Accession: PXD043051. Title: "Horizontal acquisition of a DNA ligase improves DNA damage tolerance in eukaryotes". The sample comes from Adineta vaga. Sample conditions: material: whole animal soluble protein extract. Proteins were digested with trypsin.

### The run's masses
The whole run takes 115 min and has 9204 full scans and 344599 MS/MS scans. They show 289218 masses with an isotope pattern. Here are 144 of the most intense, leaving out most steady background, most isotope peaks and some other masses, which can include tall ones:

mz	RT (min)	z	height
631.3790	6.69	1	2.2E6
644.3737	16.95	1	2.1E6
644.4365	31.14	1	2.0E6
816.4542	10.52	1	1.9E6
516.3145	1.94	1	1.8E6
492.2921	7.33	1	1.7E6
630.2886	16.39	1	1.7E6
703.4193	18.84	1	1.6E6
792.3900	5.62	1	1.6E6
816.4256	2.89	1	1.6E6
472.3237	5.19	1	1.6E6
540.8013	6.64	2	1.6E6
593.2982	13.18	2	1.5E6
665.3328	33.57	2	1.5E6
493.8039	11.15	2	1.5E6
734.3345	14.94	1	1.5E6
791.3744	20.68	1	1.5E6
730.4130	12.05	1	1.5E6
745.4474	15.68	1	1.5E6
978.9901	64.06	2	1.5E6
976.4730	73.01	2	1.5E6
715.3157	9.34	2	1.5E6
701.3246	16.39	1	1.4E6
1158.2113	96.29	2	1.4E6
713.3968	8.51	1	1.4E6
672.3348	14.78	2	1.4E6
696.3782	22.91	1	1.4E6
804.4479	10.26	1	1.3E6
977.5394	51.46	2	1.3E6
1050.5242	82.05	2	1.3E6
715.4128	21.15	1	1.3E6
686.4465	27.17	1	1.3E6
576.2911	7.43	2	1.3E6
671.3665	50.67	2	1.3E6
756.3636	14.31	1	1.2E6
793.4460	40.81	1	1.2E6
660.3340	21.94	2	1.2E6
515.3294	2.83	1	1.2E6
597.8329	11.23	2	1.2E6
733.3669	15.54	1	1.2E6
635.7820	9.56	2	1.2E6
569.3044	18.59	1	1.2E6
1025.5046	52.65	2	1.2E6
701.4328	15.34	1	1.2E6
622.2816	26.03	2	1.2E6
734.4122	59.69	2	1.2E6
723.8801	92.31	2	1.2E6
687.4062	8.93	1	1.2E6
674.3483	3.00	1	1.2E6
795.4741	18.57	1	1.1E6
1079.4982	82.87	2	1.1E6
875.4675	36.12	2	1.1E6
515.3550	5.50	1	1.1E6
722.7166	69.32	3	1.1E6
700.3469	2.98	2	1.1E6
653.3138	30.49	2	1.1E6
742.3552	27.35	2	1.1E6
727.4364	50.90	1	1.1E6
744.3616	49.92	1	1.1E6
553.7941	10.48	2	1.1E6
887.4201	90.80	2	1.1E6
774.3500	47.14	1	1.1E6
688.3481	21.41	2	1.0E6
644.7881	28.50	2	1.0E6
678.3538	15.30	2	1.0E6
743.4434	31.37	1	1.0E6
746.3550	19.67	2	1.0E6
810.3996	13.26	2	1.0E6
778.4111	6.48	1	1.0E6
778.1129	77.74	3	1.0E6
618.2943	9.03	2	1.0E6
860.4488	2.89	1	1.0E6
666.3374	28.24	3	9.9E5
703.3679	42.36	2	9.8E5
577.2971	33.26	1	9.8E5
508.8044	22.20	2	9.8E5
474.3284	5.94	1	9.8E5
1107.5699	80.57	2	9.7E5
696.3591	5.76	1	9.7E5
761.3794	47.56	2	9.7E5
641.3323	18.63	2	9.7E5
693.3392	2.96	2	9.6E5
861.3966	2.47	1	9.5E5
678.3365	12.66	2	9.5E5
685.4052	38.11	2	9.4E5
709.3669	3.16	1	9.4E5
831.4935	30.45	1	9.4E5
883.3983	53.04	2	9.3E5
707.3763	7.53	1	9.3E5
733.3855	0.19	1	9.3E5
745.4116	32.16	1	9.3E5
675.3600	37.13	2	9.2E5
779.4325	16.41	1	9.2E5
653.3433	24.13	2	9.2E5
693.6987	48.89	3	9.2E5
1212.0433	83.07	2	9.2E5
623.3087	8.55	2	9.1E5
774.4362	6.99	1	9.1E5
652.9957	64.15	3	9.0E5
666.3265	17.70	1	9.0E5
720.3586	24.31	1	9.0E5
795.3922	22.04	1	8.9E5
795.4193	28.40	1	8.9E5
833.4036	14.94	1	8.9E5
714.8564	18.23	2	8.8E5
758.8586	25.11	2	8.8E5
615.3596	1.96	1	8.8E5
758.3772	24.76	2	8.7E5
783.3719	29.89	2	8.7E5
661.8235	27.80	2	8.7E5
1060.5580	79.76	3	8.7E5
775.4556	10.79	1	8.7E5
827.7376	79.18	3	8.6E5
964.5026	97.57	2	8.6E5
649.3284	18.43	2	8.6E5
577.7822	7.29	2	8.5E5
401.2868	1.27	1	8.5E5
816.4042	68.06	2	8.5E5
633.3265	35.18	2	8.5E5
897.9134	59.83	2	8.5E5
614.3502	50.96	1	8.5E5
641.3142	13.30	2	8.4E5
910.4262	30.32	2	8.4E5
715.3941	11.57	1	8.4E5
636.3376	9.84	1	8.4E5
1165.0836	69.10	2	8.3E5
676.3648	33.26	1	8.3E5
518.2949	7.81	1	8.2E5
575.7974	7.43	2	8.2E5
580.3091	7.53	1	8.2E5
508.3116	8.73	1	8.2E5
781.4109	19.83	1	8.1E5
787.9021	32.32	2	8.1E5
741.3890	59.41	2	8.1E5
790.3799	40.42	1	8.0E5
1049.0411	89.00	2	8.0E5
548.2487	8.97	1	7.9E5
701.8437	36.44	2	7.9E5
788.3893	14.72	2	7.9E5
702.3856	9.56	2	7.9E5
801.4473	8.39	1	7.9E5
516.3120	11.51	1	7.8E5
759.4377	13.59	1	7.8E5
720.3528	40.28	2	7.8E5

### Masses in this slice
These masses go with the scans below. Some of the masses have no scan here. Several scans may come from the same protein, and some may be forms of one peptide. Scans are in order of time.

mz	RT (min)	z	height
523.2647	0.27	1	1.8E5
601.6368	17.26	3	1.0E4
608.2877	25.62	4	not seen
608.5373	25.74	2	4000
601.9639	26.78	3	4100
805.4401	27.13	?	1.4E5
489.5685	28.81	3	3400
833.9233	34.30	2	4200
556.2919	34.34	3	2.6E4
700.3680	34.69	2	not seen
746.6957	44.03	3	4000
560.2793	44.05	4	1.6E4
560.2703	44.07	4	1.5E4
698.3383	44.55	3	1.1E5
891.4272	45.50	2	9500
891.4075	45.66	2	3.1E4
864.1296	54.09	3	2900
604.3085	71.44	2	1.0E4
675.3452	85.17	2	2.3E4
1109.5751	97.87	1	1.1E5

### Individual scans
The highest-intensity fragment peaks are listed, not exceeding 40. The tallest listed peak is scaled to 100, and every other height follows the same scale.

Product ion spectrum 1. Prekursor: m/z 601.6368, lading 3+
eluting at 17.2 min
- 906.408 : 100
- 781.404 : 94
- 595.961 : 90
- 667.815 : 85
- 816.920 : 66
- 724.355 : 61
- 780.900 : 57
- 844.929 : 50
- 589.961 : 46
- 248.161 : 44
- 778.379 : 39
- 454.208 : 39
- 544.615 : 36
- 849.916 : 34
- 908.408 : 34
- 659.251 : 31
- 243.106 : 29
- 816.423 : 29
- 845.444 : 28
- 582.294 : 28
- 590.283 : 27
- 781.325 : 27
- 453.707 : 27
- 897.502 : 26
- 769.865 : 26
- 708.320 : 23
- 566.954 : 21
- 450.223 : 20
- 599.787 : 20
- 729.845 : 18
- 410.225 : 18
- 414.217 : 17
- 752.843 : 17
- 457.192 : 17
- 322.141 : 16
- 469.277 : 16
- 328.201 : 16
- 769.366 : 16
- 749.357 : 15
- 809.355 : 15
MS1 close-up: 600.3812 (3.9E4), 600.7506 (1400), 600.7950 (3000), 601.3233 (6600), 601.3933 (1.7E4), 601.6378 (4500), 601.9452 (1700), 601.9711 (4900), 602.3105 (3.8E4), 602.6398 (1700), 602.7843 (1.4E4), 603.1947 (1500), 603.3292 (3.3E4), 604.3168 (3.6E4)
Explained peaks:
243.106 → b(3)
248.161 → y(2)
414.217 → IHY internal
450.223 → y(4)
453.707 → y(8)(2+)
457.192 → PTEE internal
469.277 → b(5)
544.615 → y(14)(3+)
590.283 → y(10)-18(2+)
595.961 → prec-17(3+)
659.251 → PTEESD internal
667.815 → y(11)(2+)
724.355 → y(12)(2+)
769.366 → b(14)-18(2+)
769.865 → b(14)-17(2+)
778.379 → b(14)(2+)
780.900 → y(13)(2+)
781.404 → y(13)(2+)+i
809.355 → y(7)
816.423 → y(14)(2+)
844.929 → y(15)(2+)
897.502 → b(8)
906.408 → y(8)
Top hit: NGAIIHYKPTEESDTK - secure, 99%

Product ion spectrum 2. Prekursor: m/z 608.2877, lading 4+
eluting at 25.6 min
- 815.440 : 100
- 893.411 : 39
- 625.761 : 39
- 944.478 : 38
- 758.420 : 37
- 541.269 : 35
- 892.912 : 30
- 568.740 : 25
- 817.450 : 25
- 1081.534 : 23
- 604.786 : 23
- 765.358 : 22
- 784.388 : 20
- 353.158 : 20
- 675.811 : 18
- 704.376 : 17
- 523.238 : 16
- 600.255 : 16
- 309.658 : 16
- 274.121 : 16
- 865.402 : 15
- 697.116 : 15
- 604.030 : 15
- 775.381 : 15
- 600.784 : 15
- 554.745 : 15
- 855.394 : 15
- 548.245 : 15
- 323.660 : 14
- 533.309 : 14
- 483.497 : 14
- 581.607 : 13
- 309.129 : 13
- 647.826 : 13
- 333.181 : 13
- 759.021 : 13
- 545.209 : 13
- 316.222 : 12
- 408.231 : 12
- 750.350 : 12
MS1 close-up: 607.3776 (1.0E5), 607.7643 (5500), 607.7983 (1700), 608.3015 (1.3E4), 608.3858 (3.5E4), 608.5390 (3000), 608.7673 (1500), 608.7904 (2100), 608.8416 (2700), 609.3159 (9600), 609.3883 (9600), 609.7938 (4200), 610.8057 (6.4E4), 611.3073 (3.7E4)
Explained peaks:
274.121 → b(6)(2+)
323.660 → b(7)(2+)
353.158 → b(4)
533.309 → y(5)
541.269 → y(10)(2+)
568.740 → b(11)(2+)
604.030 → prec-17(4+)
625.761 → b(12)(2+)
647.826 → y(12)(2+)
704.376 → y(13)(2+)
758.420 → y(7)
775.381 → y(14)-18(2+)
784.388 → y(14)(2+)
815.440 → y(8)
855.394 → y(15)-18(2+)
892.912 → y(16)(2+)
893.411 → y(16)(2+)+i
944.478 → y(9)
1081.534 → y(10)
Top hit: HGTGHGVGC[Carbamidomethyl]C[Carbamidomethyl]LNVHEGPQSIGTR - secure, 99%

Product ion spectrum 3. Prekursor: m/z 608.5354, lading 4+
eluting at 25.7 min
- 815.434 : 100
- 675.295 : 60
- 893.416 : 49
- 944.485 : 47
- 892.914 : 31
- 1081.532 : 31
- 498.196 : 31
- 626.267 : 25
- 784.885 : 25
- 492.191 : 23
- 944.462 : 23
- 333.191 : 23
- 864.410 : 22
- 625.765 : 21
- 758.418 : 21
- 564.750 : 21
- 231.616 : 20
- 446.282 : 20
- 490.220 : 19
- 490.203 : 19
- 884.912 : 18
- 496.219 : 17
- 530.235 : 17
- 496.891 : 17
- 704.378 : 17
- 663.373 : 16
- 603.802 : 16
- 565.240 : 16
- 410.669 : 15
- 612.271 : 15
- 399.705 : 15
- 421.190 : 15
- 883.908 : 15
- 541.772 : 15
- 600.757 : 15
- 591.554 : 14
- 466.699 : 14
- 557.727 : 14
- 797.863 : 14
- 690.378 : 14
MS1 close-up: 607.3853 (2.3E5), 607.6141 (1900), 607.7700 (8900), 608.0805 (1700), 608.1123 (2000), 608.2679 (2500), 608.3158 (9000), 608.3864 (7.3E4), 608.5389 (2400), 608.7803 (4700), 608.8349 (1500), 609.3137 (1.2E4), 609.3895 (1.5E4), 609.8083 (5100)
Explained peaks:
333.191 → y(3)
399.705 → y(8)-17(2+)
490.220 → b(5)
496.219 → b(14)(3+)
625.765 → b(12)(2+)
626.267 → b(12)(2+)+i
675.295 → b(13)(2+)
704.378 → y(13)(2+)
758.418 → y(7)
815.434 → y(8)
864.410 → y(15)(2+)
883.908 → y(16)-18(2+)
892.914 → y(16)(2+)
893.416 → y(16)(2+)+i
944.485 → y(9)
1081.532 → y(10)
Top hit: HGTGHGVGC[Carbamidomethyl]C[Carbamidomethyl]LNVHEGPQSIGTR at M+1 - probable, 90%

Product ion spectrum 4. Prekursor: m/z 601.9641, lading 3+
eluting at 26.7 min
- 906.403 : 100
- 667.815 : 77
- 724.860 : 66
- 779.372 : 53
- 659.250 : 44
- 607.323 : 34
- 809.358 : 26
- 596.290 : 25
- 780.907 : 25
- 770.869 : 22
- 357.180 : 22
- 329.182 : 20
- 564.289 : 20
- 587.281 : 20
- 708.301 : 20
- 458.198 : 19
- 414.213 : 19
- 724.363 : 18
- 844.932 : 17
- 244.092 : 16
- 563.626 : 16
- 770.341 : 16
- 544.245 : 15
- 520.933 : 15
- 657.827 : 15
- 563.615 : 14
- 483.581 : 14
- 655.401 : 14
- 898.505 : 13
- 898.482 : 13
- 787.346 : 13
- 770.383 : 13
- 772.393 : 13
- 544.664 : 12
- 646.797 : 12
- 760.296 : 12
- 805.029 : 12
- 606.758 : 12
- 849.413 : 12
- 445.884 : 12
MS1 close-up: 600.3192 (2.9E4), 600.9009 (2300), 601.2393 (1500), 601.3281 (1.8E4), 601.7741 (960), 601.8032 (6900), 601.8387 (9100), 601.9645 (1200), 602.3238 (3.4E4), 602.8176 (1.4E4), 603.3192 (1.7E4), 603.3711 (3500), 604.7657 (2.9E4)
Relative to scan 1, the neutral mass is about 0.98 Da heavier. Shared peaks include that scan's y(7), y(8), y(11)(2+), y(12)(2+), y(13)(2+) and y(15)(2+). Moved by the same mass: scan 1's b(3) to 244.092, b(8) to 898.482.
Explained peaks:
244.092 → b(3)
329.182 → a(4)
357.180 → b(4)
414.213 → IHY internal
563.626 → y(15)(3+)
596.290 → prec-17(3+)
607.323 → b(6)
659.250 → PTEESD internal
667.815 → y(11)(2+)
708.301 → y(6)
724.363 → y(12)(2+)
770.341 → b(14)-17(2+)
770.383 → b(7)
772.393 → y(13)-17(2+)
780.907 → y(13)(2+)
809.358 → y(7)
844.932 → y(15)(2+)
898.482 → b(8)
906.403 → y(8)
Top hit: N[Deamidated]GAIIHYKPTEESDTK - secure, 99%

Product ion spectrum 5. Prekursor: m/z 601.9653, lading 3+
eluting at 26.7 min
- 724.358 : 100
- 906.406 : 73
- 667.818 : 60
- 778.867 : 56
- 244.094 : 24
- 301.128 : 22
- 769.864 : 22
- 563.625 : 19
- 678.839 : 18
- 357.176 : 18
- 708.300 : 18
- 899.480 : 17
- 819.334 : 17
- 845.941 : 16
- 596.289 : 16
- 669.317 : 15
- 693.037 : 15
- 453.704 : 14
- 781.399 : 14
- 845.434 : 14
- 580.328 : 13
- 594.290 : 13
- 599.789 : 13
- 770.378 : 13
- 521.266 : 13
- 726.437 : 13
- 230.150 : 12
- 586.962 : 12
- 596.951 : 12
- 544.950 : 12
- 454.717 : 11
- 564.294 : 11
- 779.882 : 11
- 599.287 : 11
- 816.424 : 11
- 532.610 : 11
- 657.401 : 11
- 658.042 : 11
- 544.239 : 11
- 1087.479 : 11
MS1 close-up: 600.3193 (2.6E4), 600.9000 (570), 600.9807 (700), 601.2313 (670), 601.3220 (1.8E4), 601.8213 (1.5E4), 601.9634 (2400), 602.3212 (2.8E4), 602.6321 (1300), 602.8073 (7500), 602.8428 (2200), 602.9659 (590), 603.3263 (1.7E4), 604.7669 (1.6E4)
Same precursor as scan 4 and at about the same time. Recurring here: scan 4's b(3), b(4), b(7), y(6), y(8), y(11)(2+), y(12)(2+) and y(15)(3+).
Explained peaks:
230.150 → y(2)-18
244.094 → b(3)
301.128 → HY internal
357.176 → b(4)
453.704 → y(8)(2+)
563.625 → y(15)(3+)
596.289 → prec-17(3+)
599.287 → y(10)(2+)
599.789 → y(10)(2+)+i
667.818 → y(11)(2+)
669.317 → b(12)-17(2+)
708.300 → y(6)
724.358 → y(12)(2+)
769.864 → b(14)-18(2+)
770.378 → b(7)
778.867 → b(14)(2+)
816.424 → y(14)(2+)
906.406 → y(8)
Top hit: N[Deamidated]GAIIHYKPTEESDTK - probable, 95%

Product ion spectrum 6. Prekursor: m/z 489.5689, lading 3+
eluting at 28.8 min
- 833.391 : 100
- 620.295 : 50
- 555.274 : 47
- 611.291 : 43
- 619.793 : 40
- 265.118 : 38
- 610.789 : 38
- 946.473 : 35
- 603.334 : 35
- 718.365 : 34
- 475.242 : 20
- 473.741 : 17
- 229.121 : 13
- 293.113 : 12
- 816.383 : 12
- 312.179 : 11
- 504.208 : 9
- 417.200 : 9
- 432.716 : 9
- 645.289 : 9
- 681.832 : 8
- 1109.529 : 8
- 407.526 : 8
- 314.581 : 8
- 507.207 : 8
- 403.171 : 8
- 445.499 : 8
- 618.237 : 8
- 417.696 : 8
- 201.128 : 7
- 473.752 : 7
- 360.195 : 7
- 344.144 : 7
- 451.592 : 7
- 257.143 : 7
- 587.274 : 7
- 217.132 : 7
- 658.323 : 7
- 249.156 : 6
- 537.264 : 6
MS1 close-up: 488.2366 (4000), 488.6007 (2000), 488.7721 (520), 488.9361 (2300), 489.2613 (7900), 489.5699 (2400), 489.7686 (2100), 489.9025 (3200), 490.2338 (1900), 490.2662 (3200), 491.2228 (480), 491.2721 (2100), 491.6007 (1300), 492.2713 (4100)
Explained peaks:
229.121 → b(2)
265.118 → EY-28 internal
293.113 → EY internal
312.179 → y(2)
344.144 → IDD internal
417.200 → y(6)(2+)
473.741 → y(7)(2+)
475.242 → y(3)
507.207 → YIDD internal
555.274 → y(8)(2+)
603.334 → y(4)
610.789 → y(9)-18(2+)
611.291 → y(9)-17(2+)
619.793 → y(9)(2+)
620.295 → y(9)(2+)+i
718.365 → y(5)
833.391 → y(6)
946.473 → y(7)
1109.529 → y(8)
Top hit: DIEYIDDKYHR - secure, 99%

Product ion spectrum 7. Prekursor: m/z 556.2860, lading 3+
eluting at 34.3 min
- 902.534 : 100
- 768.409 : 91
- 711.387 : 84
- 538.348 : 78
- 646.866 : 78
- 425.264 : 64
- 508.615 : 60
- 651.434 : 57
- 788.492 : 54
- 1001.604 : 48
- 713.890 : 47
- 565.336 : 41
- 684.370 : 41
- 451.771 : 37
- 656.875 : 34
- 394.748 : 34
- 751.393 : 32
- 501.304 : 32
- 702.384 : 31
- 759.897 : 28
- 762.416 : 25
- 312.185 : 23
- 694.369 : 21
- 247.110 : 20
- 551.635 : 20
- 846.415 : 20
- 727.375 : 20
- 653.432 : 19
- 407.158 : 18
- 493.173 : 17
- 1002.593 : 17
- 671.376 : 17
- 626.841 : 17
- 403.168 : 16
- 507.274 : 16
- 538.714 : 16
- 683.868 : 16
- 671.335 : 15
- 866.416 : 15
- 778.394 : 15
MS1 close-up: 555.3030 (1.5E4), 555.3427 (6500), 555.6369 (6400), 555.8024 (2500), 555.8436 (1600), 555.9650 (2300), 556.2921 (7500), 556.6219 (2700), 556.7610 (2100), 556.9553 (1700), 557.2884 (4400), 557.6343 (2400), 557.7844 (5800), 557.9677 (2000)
Explained peaks:
394.748 → y(6)(2+)
407.158 → NEY internal
425.264 → y(3)
451.771 → y(7)(2+)
501.304 → y(8)(2+)
538.348 → y(4)
565.336 → y(9)(2+)
646.866 → y(10)(2+)
651.434 → y(5)
671.335 → b(11)(2+)
702.384 → y(11)-18(2+)
711.387 → y(11)(2+)
759.897 → y(12)-17(2+)
768.409 → y(12)(2+)
788.492 → y(6)
902.534 → y(7)
1001.604 → y(8)
Top hit: MNEYQVNHLIVHR[Methyl] - favoured, 80%

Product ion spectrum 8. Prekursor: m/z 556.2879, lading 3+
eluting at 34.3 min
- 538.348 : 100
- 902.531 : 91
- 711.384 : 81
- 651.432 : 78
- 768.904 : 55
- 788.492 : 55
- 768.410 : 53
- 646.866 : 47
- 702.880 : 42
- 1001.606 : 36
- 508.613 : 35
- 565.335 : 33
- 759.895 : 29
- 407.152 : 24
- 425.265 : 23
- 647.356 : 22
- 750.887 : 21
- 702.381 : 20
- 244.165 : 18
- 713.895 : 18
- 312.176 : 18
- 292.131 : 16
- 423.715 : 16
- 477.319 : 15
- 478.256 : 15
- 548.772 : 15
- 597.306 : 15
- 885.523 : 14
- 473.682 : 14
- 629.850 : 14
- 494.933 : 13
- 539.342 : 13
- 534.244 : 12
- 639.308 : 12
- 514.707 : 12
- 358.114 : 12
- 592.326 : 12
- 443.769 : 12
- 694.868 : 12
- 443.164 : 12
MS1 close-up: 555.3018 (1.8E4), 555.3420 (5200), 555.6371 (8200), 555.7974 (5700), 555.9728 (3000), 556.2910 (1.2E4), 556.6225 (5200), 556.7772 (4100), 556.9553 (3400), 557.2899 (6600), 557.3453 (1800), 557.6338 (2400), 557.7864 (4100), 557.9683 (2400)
Explained peaks:
292.131 → YQ internal
425.265 → y(3)
538.348 → y(4)
565.335 → y(9)(2+)
646.866 → y(10)(2+)
651.432 → y(5)
702.381 → y(11)-18(2+)
702.880 → y(11)-17(2+)
711.384 → y(11)(2+)
759.895 → y(12)-17(2+)
768.410 → y(12)(2+)
788.492 → y(6)
902.531 → y(7)
1001.606 → y(8)
Top hit: MNEYQVNHLIVHR[Methyl] - favoured, 65%

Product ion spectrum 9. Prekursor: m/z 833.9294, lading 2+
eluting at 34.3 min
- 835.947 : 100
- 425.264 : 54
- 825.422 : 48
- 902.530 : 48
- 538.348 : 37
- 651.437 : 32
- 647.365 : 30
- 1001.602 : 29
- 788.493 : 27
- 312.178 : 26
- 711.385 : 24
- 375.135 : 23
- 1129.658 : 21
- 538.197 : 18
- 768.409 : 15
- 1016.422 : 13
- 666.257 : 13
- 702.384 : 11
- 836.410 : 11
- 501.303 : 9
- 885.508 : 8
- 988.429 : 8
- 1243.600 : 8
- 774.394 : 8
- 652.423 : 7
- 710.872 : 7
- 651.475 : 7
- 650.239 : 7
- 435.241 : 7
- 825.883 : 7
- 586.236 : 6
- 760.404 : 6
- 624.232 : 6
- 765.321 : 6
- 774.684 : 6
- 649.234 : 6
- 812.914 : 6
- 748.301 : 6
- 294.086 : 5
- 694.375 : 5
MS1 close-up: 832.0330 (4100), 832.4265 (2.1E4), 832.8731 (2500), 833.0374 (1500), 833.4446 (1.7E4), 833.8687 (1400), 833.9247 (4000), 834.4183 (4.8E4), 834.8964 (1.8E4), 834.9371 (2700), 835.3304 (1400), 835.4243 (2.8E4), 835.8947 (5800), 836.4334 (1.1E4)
Explained peaks:
375.135 → b(3)
425.264 → y(3)
501.303 → y(8)(2+)
538.197 → b(4)
538.348 → y(4)
649.234 → b(5)-17
651.437 → y(5)
666.257 → b(5)
702.384 → y(11)-18(2+)
711.385 → y(11)(2+)
748.301 → b(6)-17
765.321 → b(6)
768.409 → y(12)(2+)
788.493 → y(6)
825.422 → prec-17(2+)
885.508 → y(7)-17
902.530 → y(7)
988.429 → a(8)
1001.602 → y(8)
1016.422 → b(8)
1129.658 → y(9)
Top hit: MNEYQVNHLIVHR[Methyl] - uncertain, 60%

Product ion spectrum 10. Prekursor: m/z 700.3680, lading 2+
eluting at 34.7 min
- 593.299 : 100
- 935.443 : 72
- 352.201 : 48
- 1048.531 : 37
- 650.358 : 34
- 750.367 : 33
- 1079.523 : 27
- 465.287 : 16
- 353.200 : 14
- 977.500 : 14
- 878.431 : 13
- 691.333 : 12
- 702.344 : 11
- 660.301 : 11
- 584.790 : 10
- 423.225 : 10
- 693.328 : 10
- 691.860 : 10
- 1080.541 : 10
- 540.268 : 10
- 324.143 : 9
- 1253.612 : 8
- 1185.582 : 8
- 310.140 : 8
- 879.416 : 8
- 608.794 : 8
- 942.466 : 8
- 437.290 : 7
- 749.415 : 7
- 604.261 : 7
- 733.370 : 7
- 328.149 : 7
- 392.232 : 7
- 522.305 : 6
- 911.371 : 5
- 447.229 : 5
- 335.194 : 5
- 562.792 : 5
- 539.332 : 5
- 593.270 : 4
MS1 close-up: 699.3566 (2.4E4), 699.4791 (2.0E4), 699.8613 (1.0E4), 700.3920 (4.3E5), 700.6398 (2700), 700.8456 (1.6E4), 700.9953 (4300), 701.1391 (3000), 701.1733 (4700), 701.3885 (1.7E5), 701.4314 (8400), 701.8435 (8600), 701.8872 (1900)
Explained peaks:
310.140 → EPT-18 internal
328.149 → EPT internal
352.201 → b(3)
423.225 → y(3)
437.290 → a(4)
465.287 → b(4)
522.305 → b(5)
562.792 → b(10)(2+)
584.790 → y(10)-17(2+)
593.299 → y(10)(2+)
691.860 → prec-17(2+)
878.431 → y(7)
935.443 → y(8)
977.500 → b(9)
1048.531 → y(9)
1185.582 → y(10)
1253.612 → b(11)
Top hit: TIHLGEPTQFEK - secure, 98%

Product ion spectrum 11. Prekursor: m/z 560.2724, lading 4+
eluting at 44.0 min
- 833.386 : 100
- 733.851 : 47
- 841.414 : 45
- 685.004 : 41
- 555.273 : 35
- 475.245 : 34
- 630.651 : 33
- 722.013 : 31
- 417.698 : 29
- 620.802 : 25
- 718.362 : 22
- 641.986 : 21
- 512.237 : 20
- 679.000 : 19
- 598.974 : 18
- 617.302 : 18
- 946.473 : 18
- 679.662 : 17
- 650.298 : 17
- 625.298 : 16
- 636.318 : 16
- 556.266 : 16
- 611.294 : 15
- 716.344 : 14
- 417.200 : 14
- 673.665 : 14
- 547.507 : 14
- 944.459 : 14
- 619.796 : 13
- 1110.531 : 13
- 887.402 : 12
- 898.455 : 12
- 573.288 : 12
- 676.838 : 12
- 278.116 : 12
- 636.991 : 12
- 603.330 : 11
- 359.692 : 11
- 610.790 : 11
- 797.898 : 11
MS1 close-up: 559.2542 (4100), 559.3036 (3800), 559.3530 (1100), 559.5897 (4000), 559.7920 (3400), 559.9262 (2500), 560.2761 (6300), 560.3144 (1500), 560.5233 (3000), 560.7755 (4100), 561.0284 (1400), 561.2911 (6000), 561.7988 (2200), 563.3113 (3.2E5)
Relative to scan 6, this peptide measures about 771.38 Da heavier. Recurring here: scan 6's y(3), y(4), y(5), y(6), y(6)(2+), y(7), y(8)(2+) and y(9)(2+).
Explained peaks:
359.692 → y(5)(2+)
417.200 → y(6)(2+)
475.245 → y(3)
555.273 → y(8)(2+)
556.266 → b(10)-18(2+)
598.974 → y(14)(3+)
603.330 → y(4)
610.790 → y(9)-18(2+)
611.294 → y(9)-18(2+)+i
619.796 → y(9)(2+)
641.986 → y(15)(3+)
685.004 → y(16)(3+)
718.362 → y(5)
733.851 → y(11)(2+)
797.898 → y(12)(2+)
833.386 → y(6)
841.414 → y(13)(2+)
887.402 → b(8)
946.473 → y(7)
Top hit: GQEEISKDIEYIDDKYHR - secure, 99%

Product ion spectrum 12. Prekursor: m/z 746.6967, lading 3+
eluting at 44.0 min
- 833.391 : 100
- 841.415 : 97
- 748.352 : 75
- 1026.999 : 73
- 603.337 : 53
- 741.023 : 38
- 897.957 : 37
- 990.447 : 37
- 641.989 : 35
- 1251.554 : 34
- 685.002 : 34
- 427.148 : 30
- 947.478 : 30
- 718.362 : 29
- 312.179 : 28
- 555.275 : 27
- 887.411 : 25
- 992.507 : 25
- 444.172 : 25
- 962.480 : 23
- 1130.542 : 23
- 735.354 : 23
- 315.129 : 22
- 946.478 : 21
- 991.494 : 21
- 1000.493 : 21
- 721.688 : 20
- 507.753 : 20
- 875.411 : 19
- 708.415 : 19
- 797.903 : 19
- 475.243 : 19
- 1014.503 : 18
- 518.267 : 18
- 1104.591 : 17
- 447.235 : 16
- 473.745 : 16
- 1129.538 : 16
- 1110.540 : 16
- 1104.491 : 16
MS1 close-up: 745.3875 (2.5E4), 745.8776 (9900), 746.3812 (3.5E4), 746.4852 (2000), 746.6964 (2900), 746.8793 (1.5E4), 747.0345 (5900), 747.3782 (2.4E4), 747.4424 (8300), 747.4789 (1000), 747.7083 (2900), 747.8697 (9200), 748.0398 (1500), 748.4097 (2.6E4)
The same neutral mass as scan 11, at another charge and at about the same time. Shared peaks include scan 11's y(5), y(6), y(7), y(8)(2+), y(12)(2+), y(13)(2+), y(15)(3+) and y(16)(3+).
Explained peaks:
312.179 → y(2)
315.129 → b(3)
427.148 → b(4)-17
444.172 → b(4)
473.745 → y(7)(2+)
475.243 → y(3)
555.275 → y(8)(2+)
603.337 → y(4)
641.989 → y(15)(3+)
685.002 → y(16)(3+)
718.362 → y(5)
741.023 → prec-17(3+)
797.903 → y(12)(2+)
833.391 → y(6)
841.415 → y(13)(2+)
887.411 → b(8)
897.957 → y(14)(2+)
946.478 → y(7)
962.480 → y(15)(2+)
1000.493 → b(9)
1026.999 → y(16)(2+)
1129.538 → b(10)
Top hit: GQEEISKDIEYIDDKYHR - secure, 99%

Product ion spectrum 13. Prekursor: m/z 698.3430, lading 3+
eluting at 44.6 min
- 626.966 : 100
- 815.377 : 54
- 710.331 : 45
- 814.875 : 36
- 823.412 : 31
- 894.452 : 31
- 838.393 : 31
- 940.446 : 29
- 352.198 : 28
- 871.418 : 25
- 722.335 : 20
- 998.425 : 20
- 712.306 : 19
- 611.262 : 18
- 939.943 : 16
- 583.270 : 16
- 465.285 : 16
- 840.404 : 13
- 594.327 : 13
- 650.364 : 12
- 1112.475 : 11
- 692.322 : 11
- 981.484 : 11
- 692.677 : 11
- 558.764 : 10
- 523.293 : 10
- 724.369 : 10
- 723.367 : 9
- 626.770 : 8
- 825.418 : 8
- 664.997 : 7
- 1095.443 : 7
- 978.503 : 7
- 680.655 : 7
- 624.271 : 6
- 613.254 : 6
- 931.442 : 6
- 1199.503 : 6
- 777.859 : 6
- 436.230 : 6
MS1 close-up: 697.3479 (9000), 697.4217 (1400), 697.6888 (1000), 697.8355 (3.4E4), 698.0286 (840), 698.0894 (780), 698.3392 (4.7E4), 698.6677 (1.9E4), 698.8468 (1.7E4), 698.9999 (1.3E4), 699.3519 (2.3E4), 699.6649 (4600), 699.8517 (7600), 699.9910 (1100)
Compared with scan 10, the neutral mass is about 693.29 Da heavier. Shared peaks include that scan's b(3) and b(4). Moved by the same mass, divided by the ion's charge: that scan's y(10)(2+) to 939.943 (y(15)(2+) here).
Explained peaks:
352.198 → b(3)
465.285 → b(4)
558.764 → y(8)(2+)
583.270 → y(4)
626.966 → y(15)(3+)
692.677 → prec-17(3+)
712.306 → y(5)
777.859 → y(12)-17(2+)
814.875 → y(13)(2+)
815.377 → y(13)(2+)+i
840.404 → y(6)
871.418 → y(14)(2+)
931.442 → y(15)-17(2+)
939.943 → y(15)(2+)
940.446 → y(15)(2+)+i
Top hit: TIHLGEPTQFEKEC[Carbamidomethyl]FTR - probable, 90%
Further peaks fit a co-eluting peptide: EAHLC[Carbamidomethyl]VLASNC[Carbamidomethyl]DEANYVK/3 at m/z 698.32, with y(4) 523.293, y(5) 594.327, b(5) 611.262, b(6) 710.331, y(6) 723.367, b(7) 823.412, y(7) 838.393, b(8) 894.452, b(9) 981.484, y(8) 998.425, y(9) 1112.475, y(10) 1199.503

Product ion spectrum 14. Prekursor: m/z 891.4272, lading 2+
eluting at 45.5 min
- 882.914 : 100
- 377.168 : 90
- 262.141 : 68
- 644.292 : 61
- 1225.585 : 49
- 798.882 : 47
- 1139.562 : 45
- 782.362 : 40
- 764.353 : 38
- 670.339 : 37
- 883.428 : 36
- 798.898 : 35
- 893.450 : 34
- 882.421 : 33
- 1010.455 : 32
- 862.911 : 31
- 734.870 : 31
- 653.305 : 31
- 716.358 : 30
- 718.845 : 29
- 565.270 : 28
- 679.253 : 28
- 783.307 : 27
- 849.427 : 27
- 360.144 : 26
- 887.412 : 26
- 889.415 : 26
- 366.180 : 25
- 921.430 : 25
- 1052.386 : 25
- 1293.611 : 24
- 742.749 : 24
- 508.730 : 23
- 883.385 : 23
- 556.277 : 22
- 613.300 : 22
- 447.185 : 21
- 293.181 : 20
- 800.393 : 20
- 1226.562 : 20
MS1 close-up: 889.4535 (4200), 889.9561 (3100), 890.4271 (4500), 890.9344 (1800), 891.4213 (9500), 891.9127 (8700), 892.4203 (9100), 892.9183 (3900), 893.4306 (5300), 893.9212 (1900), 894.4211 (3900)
Relative to scan 11, this peptide measures about 456.22 Da lighter. Shared peaks include that scan's b(8). Moved by the same mass, divided by the ion's charge: that scan's y(5) to 262.141 (y(2) here), y(6) to 377.168 (y(3) here), y(13)(2+) to 613.300 (y(10)(2+) here).
Explained peaks:
262.141 → y(2)
360.144 → y(3)-17
377.168 → y(3)
556.277 → b(10)-18(2+)
565.270 → b(10)(2+)
613.300 → y(10)(2+)
644.292 → b(6)
653.305 → y(5)
764.353 → y(6)-18
782.362 → y(6)
798.882 → y(13)(2+)
862.911 → y(14)(2+)
882.421 → prec-18(2+)
882.914 → prec-17(2+)
887.412 → b(8)
1010.455 → y(8)
1225.585 → y(10)
Top hit: GQEEISKDIEYIDDK - secure, 99%

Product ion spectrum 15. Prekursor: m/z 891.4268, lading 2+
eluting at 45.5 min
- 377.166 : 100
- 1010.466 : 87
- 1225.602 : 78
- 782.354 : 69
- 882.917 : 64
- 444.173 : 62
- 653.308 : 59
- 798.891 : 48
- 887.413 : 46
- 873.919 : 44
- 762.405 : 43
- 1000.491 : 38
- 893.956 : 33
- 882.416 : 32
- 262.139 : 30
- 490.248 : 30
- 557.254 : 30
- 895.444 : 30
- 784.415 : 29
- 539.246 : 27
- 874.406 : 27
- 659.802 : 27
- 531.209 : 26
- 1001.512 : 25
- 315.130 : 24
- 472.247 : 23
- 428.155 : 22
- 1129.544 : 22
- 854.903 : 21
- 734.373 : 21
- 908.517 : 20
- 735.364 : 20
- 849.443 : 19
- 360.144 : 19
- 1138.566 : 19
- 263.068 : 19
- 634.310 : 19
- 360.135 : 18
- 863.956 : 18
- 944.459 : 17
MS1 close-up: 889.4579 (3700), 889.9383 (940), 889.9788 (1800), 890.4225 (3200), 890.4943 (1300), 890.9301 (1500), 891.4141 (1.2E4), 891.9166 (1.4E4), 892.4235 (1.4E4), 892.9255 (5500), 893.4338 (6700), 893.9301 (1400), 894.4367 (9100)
Same precursor as scan 14 and at about the same time. Shared peaks include scan 14's b(8), y(2), y(3), y(5), y(6), y(8), y(10) and y(13)(2+).
Explained peaks:
262.139 → y(2)
315.130 → b(3)
360.144 → y(3)-17
377.166 → y(3)
444.173 → b(4)
472.247 → y(4)-18
490.248 → y(4)
539.246 → b(5)-18
557.254 → b(5)
653.308 → y(5)
734.373 → y(12)(2+)
782.354 → y(6)
798.891 → y(13)(2+)
882.416 → prec-18(2+)
882.917 → prec-17(2+)
887.413 → b(8)
895.444 → y(7)
1000.491 → b(9)
1010.466 → y(8)
1129.544 → b(10)
1138.566 → y(9)
1225.602 → y(10)
Top hit: GQEEISKDIEYIDDK - secure, 99%

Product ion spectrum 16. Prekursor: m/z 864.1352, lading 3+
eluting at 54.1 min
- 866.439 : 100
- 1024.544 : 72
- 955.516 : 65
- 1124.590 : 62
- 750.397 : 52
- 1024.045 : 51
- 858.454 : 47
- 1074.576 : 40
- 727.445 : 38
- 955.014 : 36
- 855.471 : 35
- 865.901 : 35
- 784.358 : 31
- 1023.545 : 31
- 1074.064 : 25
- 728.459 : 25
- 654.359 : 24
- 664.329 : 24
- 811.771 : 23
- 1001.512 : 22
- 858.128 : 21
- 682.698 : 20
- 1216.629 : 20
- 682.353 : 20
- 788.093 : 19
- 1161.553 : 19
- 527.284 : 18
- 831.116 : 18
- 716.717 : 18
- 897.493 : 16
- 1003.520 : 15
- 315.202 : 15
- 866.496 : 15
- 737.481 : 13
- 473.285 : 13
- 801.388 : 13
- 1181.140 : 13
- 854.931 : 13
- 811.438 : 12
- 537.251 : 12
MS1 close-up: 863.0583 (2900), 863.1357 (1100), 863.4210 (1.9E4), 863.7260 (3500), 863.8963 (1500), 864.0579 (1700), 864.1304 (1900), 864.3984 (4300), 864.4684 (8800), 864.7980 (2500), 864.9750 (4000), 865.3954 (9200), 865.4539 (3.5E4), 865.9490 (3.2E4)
Explained peaks:
527.284 → b(6)-18
654.359 → a(7)
682.353 → b(7)
737.481 → y(6)
811.438 → y(22)(3+)
811.771 → y(22)(3+)+i
858.128 → prec-18(3+)
858.454 → prec-17(3+)
897.493 → y(16)(2+)
955.014 → y(17)(2+)
955.516 → y(17)(2+)+i
1023.545 → y(18)(2+)
1024.045 → y(18)(2+)+i
1024.544 → y(18)(2+)+2i
1074.064 → y(19)(2+)
1124.590 → y(20)(2+)
1181.140 → y(21)(2+)
Top hit: TGAITTHDTYSYSTIGIAPLRPVR - probable, 90%

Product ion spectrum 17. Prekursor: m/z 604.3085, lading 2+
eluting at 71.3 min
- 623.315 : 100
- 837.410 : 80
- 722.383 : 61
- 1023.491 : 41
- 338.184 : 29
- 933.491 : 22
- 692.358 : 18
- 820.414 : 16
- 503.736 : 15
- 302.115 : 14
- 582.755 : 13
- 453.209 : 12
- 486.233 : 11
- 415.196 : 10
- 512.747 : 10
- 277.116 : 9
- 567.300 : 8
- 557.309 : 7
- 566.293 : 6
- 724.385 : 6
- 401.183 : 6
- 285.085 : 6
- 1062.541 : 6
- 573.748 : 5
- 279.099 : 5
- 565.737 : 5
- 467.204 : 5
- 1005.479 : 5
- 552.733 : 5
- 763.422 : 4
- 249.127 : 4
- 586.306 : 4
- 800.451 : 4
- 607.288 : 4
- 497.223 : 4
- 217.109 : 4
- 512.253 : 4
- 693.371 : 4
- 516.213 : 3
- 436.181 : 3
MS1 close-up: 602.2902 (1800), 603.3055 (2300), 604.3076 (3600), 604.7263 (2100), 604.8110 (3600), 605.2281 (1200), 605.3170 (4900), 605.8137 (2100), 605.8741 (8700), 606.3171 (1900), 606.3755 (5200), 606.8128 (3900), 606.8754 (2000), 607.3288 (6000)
Explained peaks:
279.099 → DY internal
302.115 → WD internal
338.184 → y(2)
401.183 → WDV internal
415.196 → LWD internal
436.181 → y(3)-17
453.209 → y(3)
486.233 → b(4)
503.736 → y(8)-17(2+)
512.253 → y(8)(2+)
566.293 → y(4)
623.315 → y(5)
722.383 → y(6)
837.410 → y(7)
1005.479 → y(8)-18
1023.491 → y(8)
Top hit: ALWDVGLDYR - secure, 99%

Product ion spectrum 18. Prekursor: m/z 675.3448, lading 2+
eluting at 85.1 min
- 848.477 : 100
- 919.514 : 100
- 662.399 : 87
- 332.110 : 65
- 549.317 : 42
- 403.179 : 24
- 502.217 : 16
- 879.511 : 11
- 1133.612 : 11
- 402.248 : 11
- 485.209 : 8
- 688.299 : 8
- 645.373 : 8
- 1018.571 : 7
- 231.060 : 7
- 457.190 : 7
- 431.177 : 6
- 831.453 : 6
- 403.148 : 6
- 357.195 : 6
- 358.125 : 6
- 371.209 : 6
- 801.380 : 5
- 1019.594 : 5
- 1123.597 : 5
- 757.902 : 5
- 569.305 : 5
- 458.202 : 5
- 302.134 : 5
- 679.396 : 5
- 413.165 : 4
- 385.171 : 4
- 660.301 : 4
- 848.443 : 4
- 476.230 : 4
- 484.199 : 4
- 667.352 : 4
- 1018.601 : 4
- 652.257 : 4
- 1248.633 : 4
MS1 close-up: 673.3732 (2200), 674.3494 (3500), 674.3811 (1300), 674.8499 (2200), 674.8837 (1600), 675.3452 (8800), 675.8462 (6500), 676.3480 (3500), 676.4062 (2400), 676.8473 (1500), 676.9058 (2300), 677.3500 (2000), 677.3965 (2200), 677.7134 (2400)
Explained peaks:
231.060 → DD internal
332.110 → b(3)
357.195 → VAW internal
371.209 → AWL internal
402.248 → y(3)
413.165 → b(4)-18
431.177 → b(4)
484.199 → b(5)-18
502.217 → b(5)
549.317 → y(4)
645.373 → y(5)-17
660.301 → a(6)
662.399 → y(5)
688.299 → b(6)
801.380 → b(7)
831.453 → y(6)-17
848.477 → y(6)
919.514 → y(7)
1018.571 → y(8)
1133.612 → y(9)
1248.633 → y(10)
Top hit: TDDVAWLFNLR - secure, 99%

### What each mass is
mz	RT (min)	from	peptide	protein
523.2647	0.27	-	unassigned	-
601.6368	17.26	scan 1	NGAIIHYKPTEESDTK	Uncharacterized protein (A0A813ZUP5)
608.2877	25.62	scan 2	HGTGHGVGC[Carbamidomethyl]C[Carbamidomethyl]LNVHEGPQSIGTR	Uncharacterized protein (A0A813ZUP5)
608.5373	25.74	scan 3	HGTGHGVGC[Carbamidomethyl]C[Carbamidomethyl]LNVHEGPQSIGTR at M+1	Uncharacterized protein (A0A813ZUP5)
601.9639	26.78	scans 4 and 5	N[Deamidated]GAIIHYKPTEESDTK	Uncharacterized protein (A0A813ZUP5)
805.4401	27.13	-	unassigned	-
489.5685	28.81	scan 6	DIEYIDDKYHR	Death domain-containing protein (A0A814LG74)
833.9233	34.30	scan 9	MNEYQVNHLIVHR[Methyl] (uncertain)	Uncharacterized protein (A0A813ZUP5), if the peptide is right
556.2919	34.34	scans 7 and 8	MNEYQVNHLIVHR[Methyl] (uncertain)	Uncharacterized protein (A0A813ZUP5), if the peptide is right
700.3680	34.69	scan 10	TIHLGEPTQFEK	Uncharacterized protein (A0A813ZUP5)
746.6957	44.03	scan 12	GQEEISKDIEYIDDKYHR	Death domain-containing protein (A0A814LG74)
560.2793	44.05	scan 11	GQEEISKDIEYIDDKYHR	Death domain-containing protein (A0A814LG74)
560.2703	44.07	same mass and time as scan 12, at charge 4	GQEEISKDIEYIDDKYHR	Death domain-containing protein (A0A814LG74)
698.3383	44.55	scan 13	TIHLGEPTQFEKEC[Carbamidomethyl]FTR	Uncharacterized protein (A0A813ZUP5)
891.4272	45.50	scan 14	GQEEISKDIEYIDDK	Death domain-containing protein (A0A814LG74)
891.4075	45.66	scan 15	GQEEISKDIEYIDDK	Death domain-containing protein (A0A814LG74)
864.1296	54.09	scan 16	TGAITTHDTYSYSTIGIAPLRPVR	Death domain-containing protein (A0A814LG74)
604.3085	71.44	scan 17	ALWDVGLDYR	Uncharacterized protein (A0A813ZUP5)
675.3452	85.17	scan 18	TDDVAWLFNLR	Uncharacterized protein (A0A813ZUP5)
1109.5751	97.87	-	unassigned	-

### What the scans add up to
- Scans 1, 2, 3, 4, 5, 10, 13, 17 and 18: 6 peptides of Uncharacterized protein (EDS130_LOCUS34166, A0A813ZUP5, Adineta ricciae). These scans cover residues 199-209, 379-394, 419-435 and 464-496 of its 609 residues. Scans 7, 8 and 9 may belong here too.
- Scans 6, 11, 12, 14, 15 and 16: 4 peptides of Death domain-containing protein (EDS130_LOCUS18024, A0A814LG74, Adineta ricciae). These scans cover residues 1110-1127 and 1211-1234 of its 1242 residues.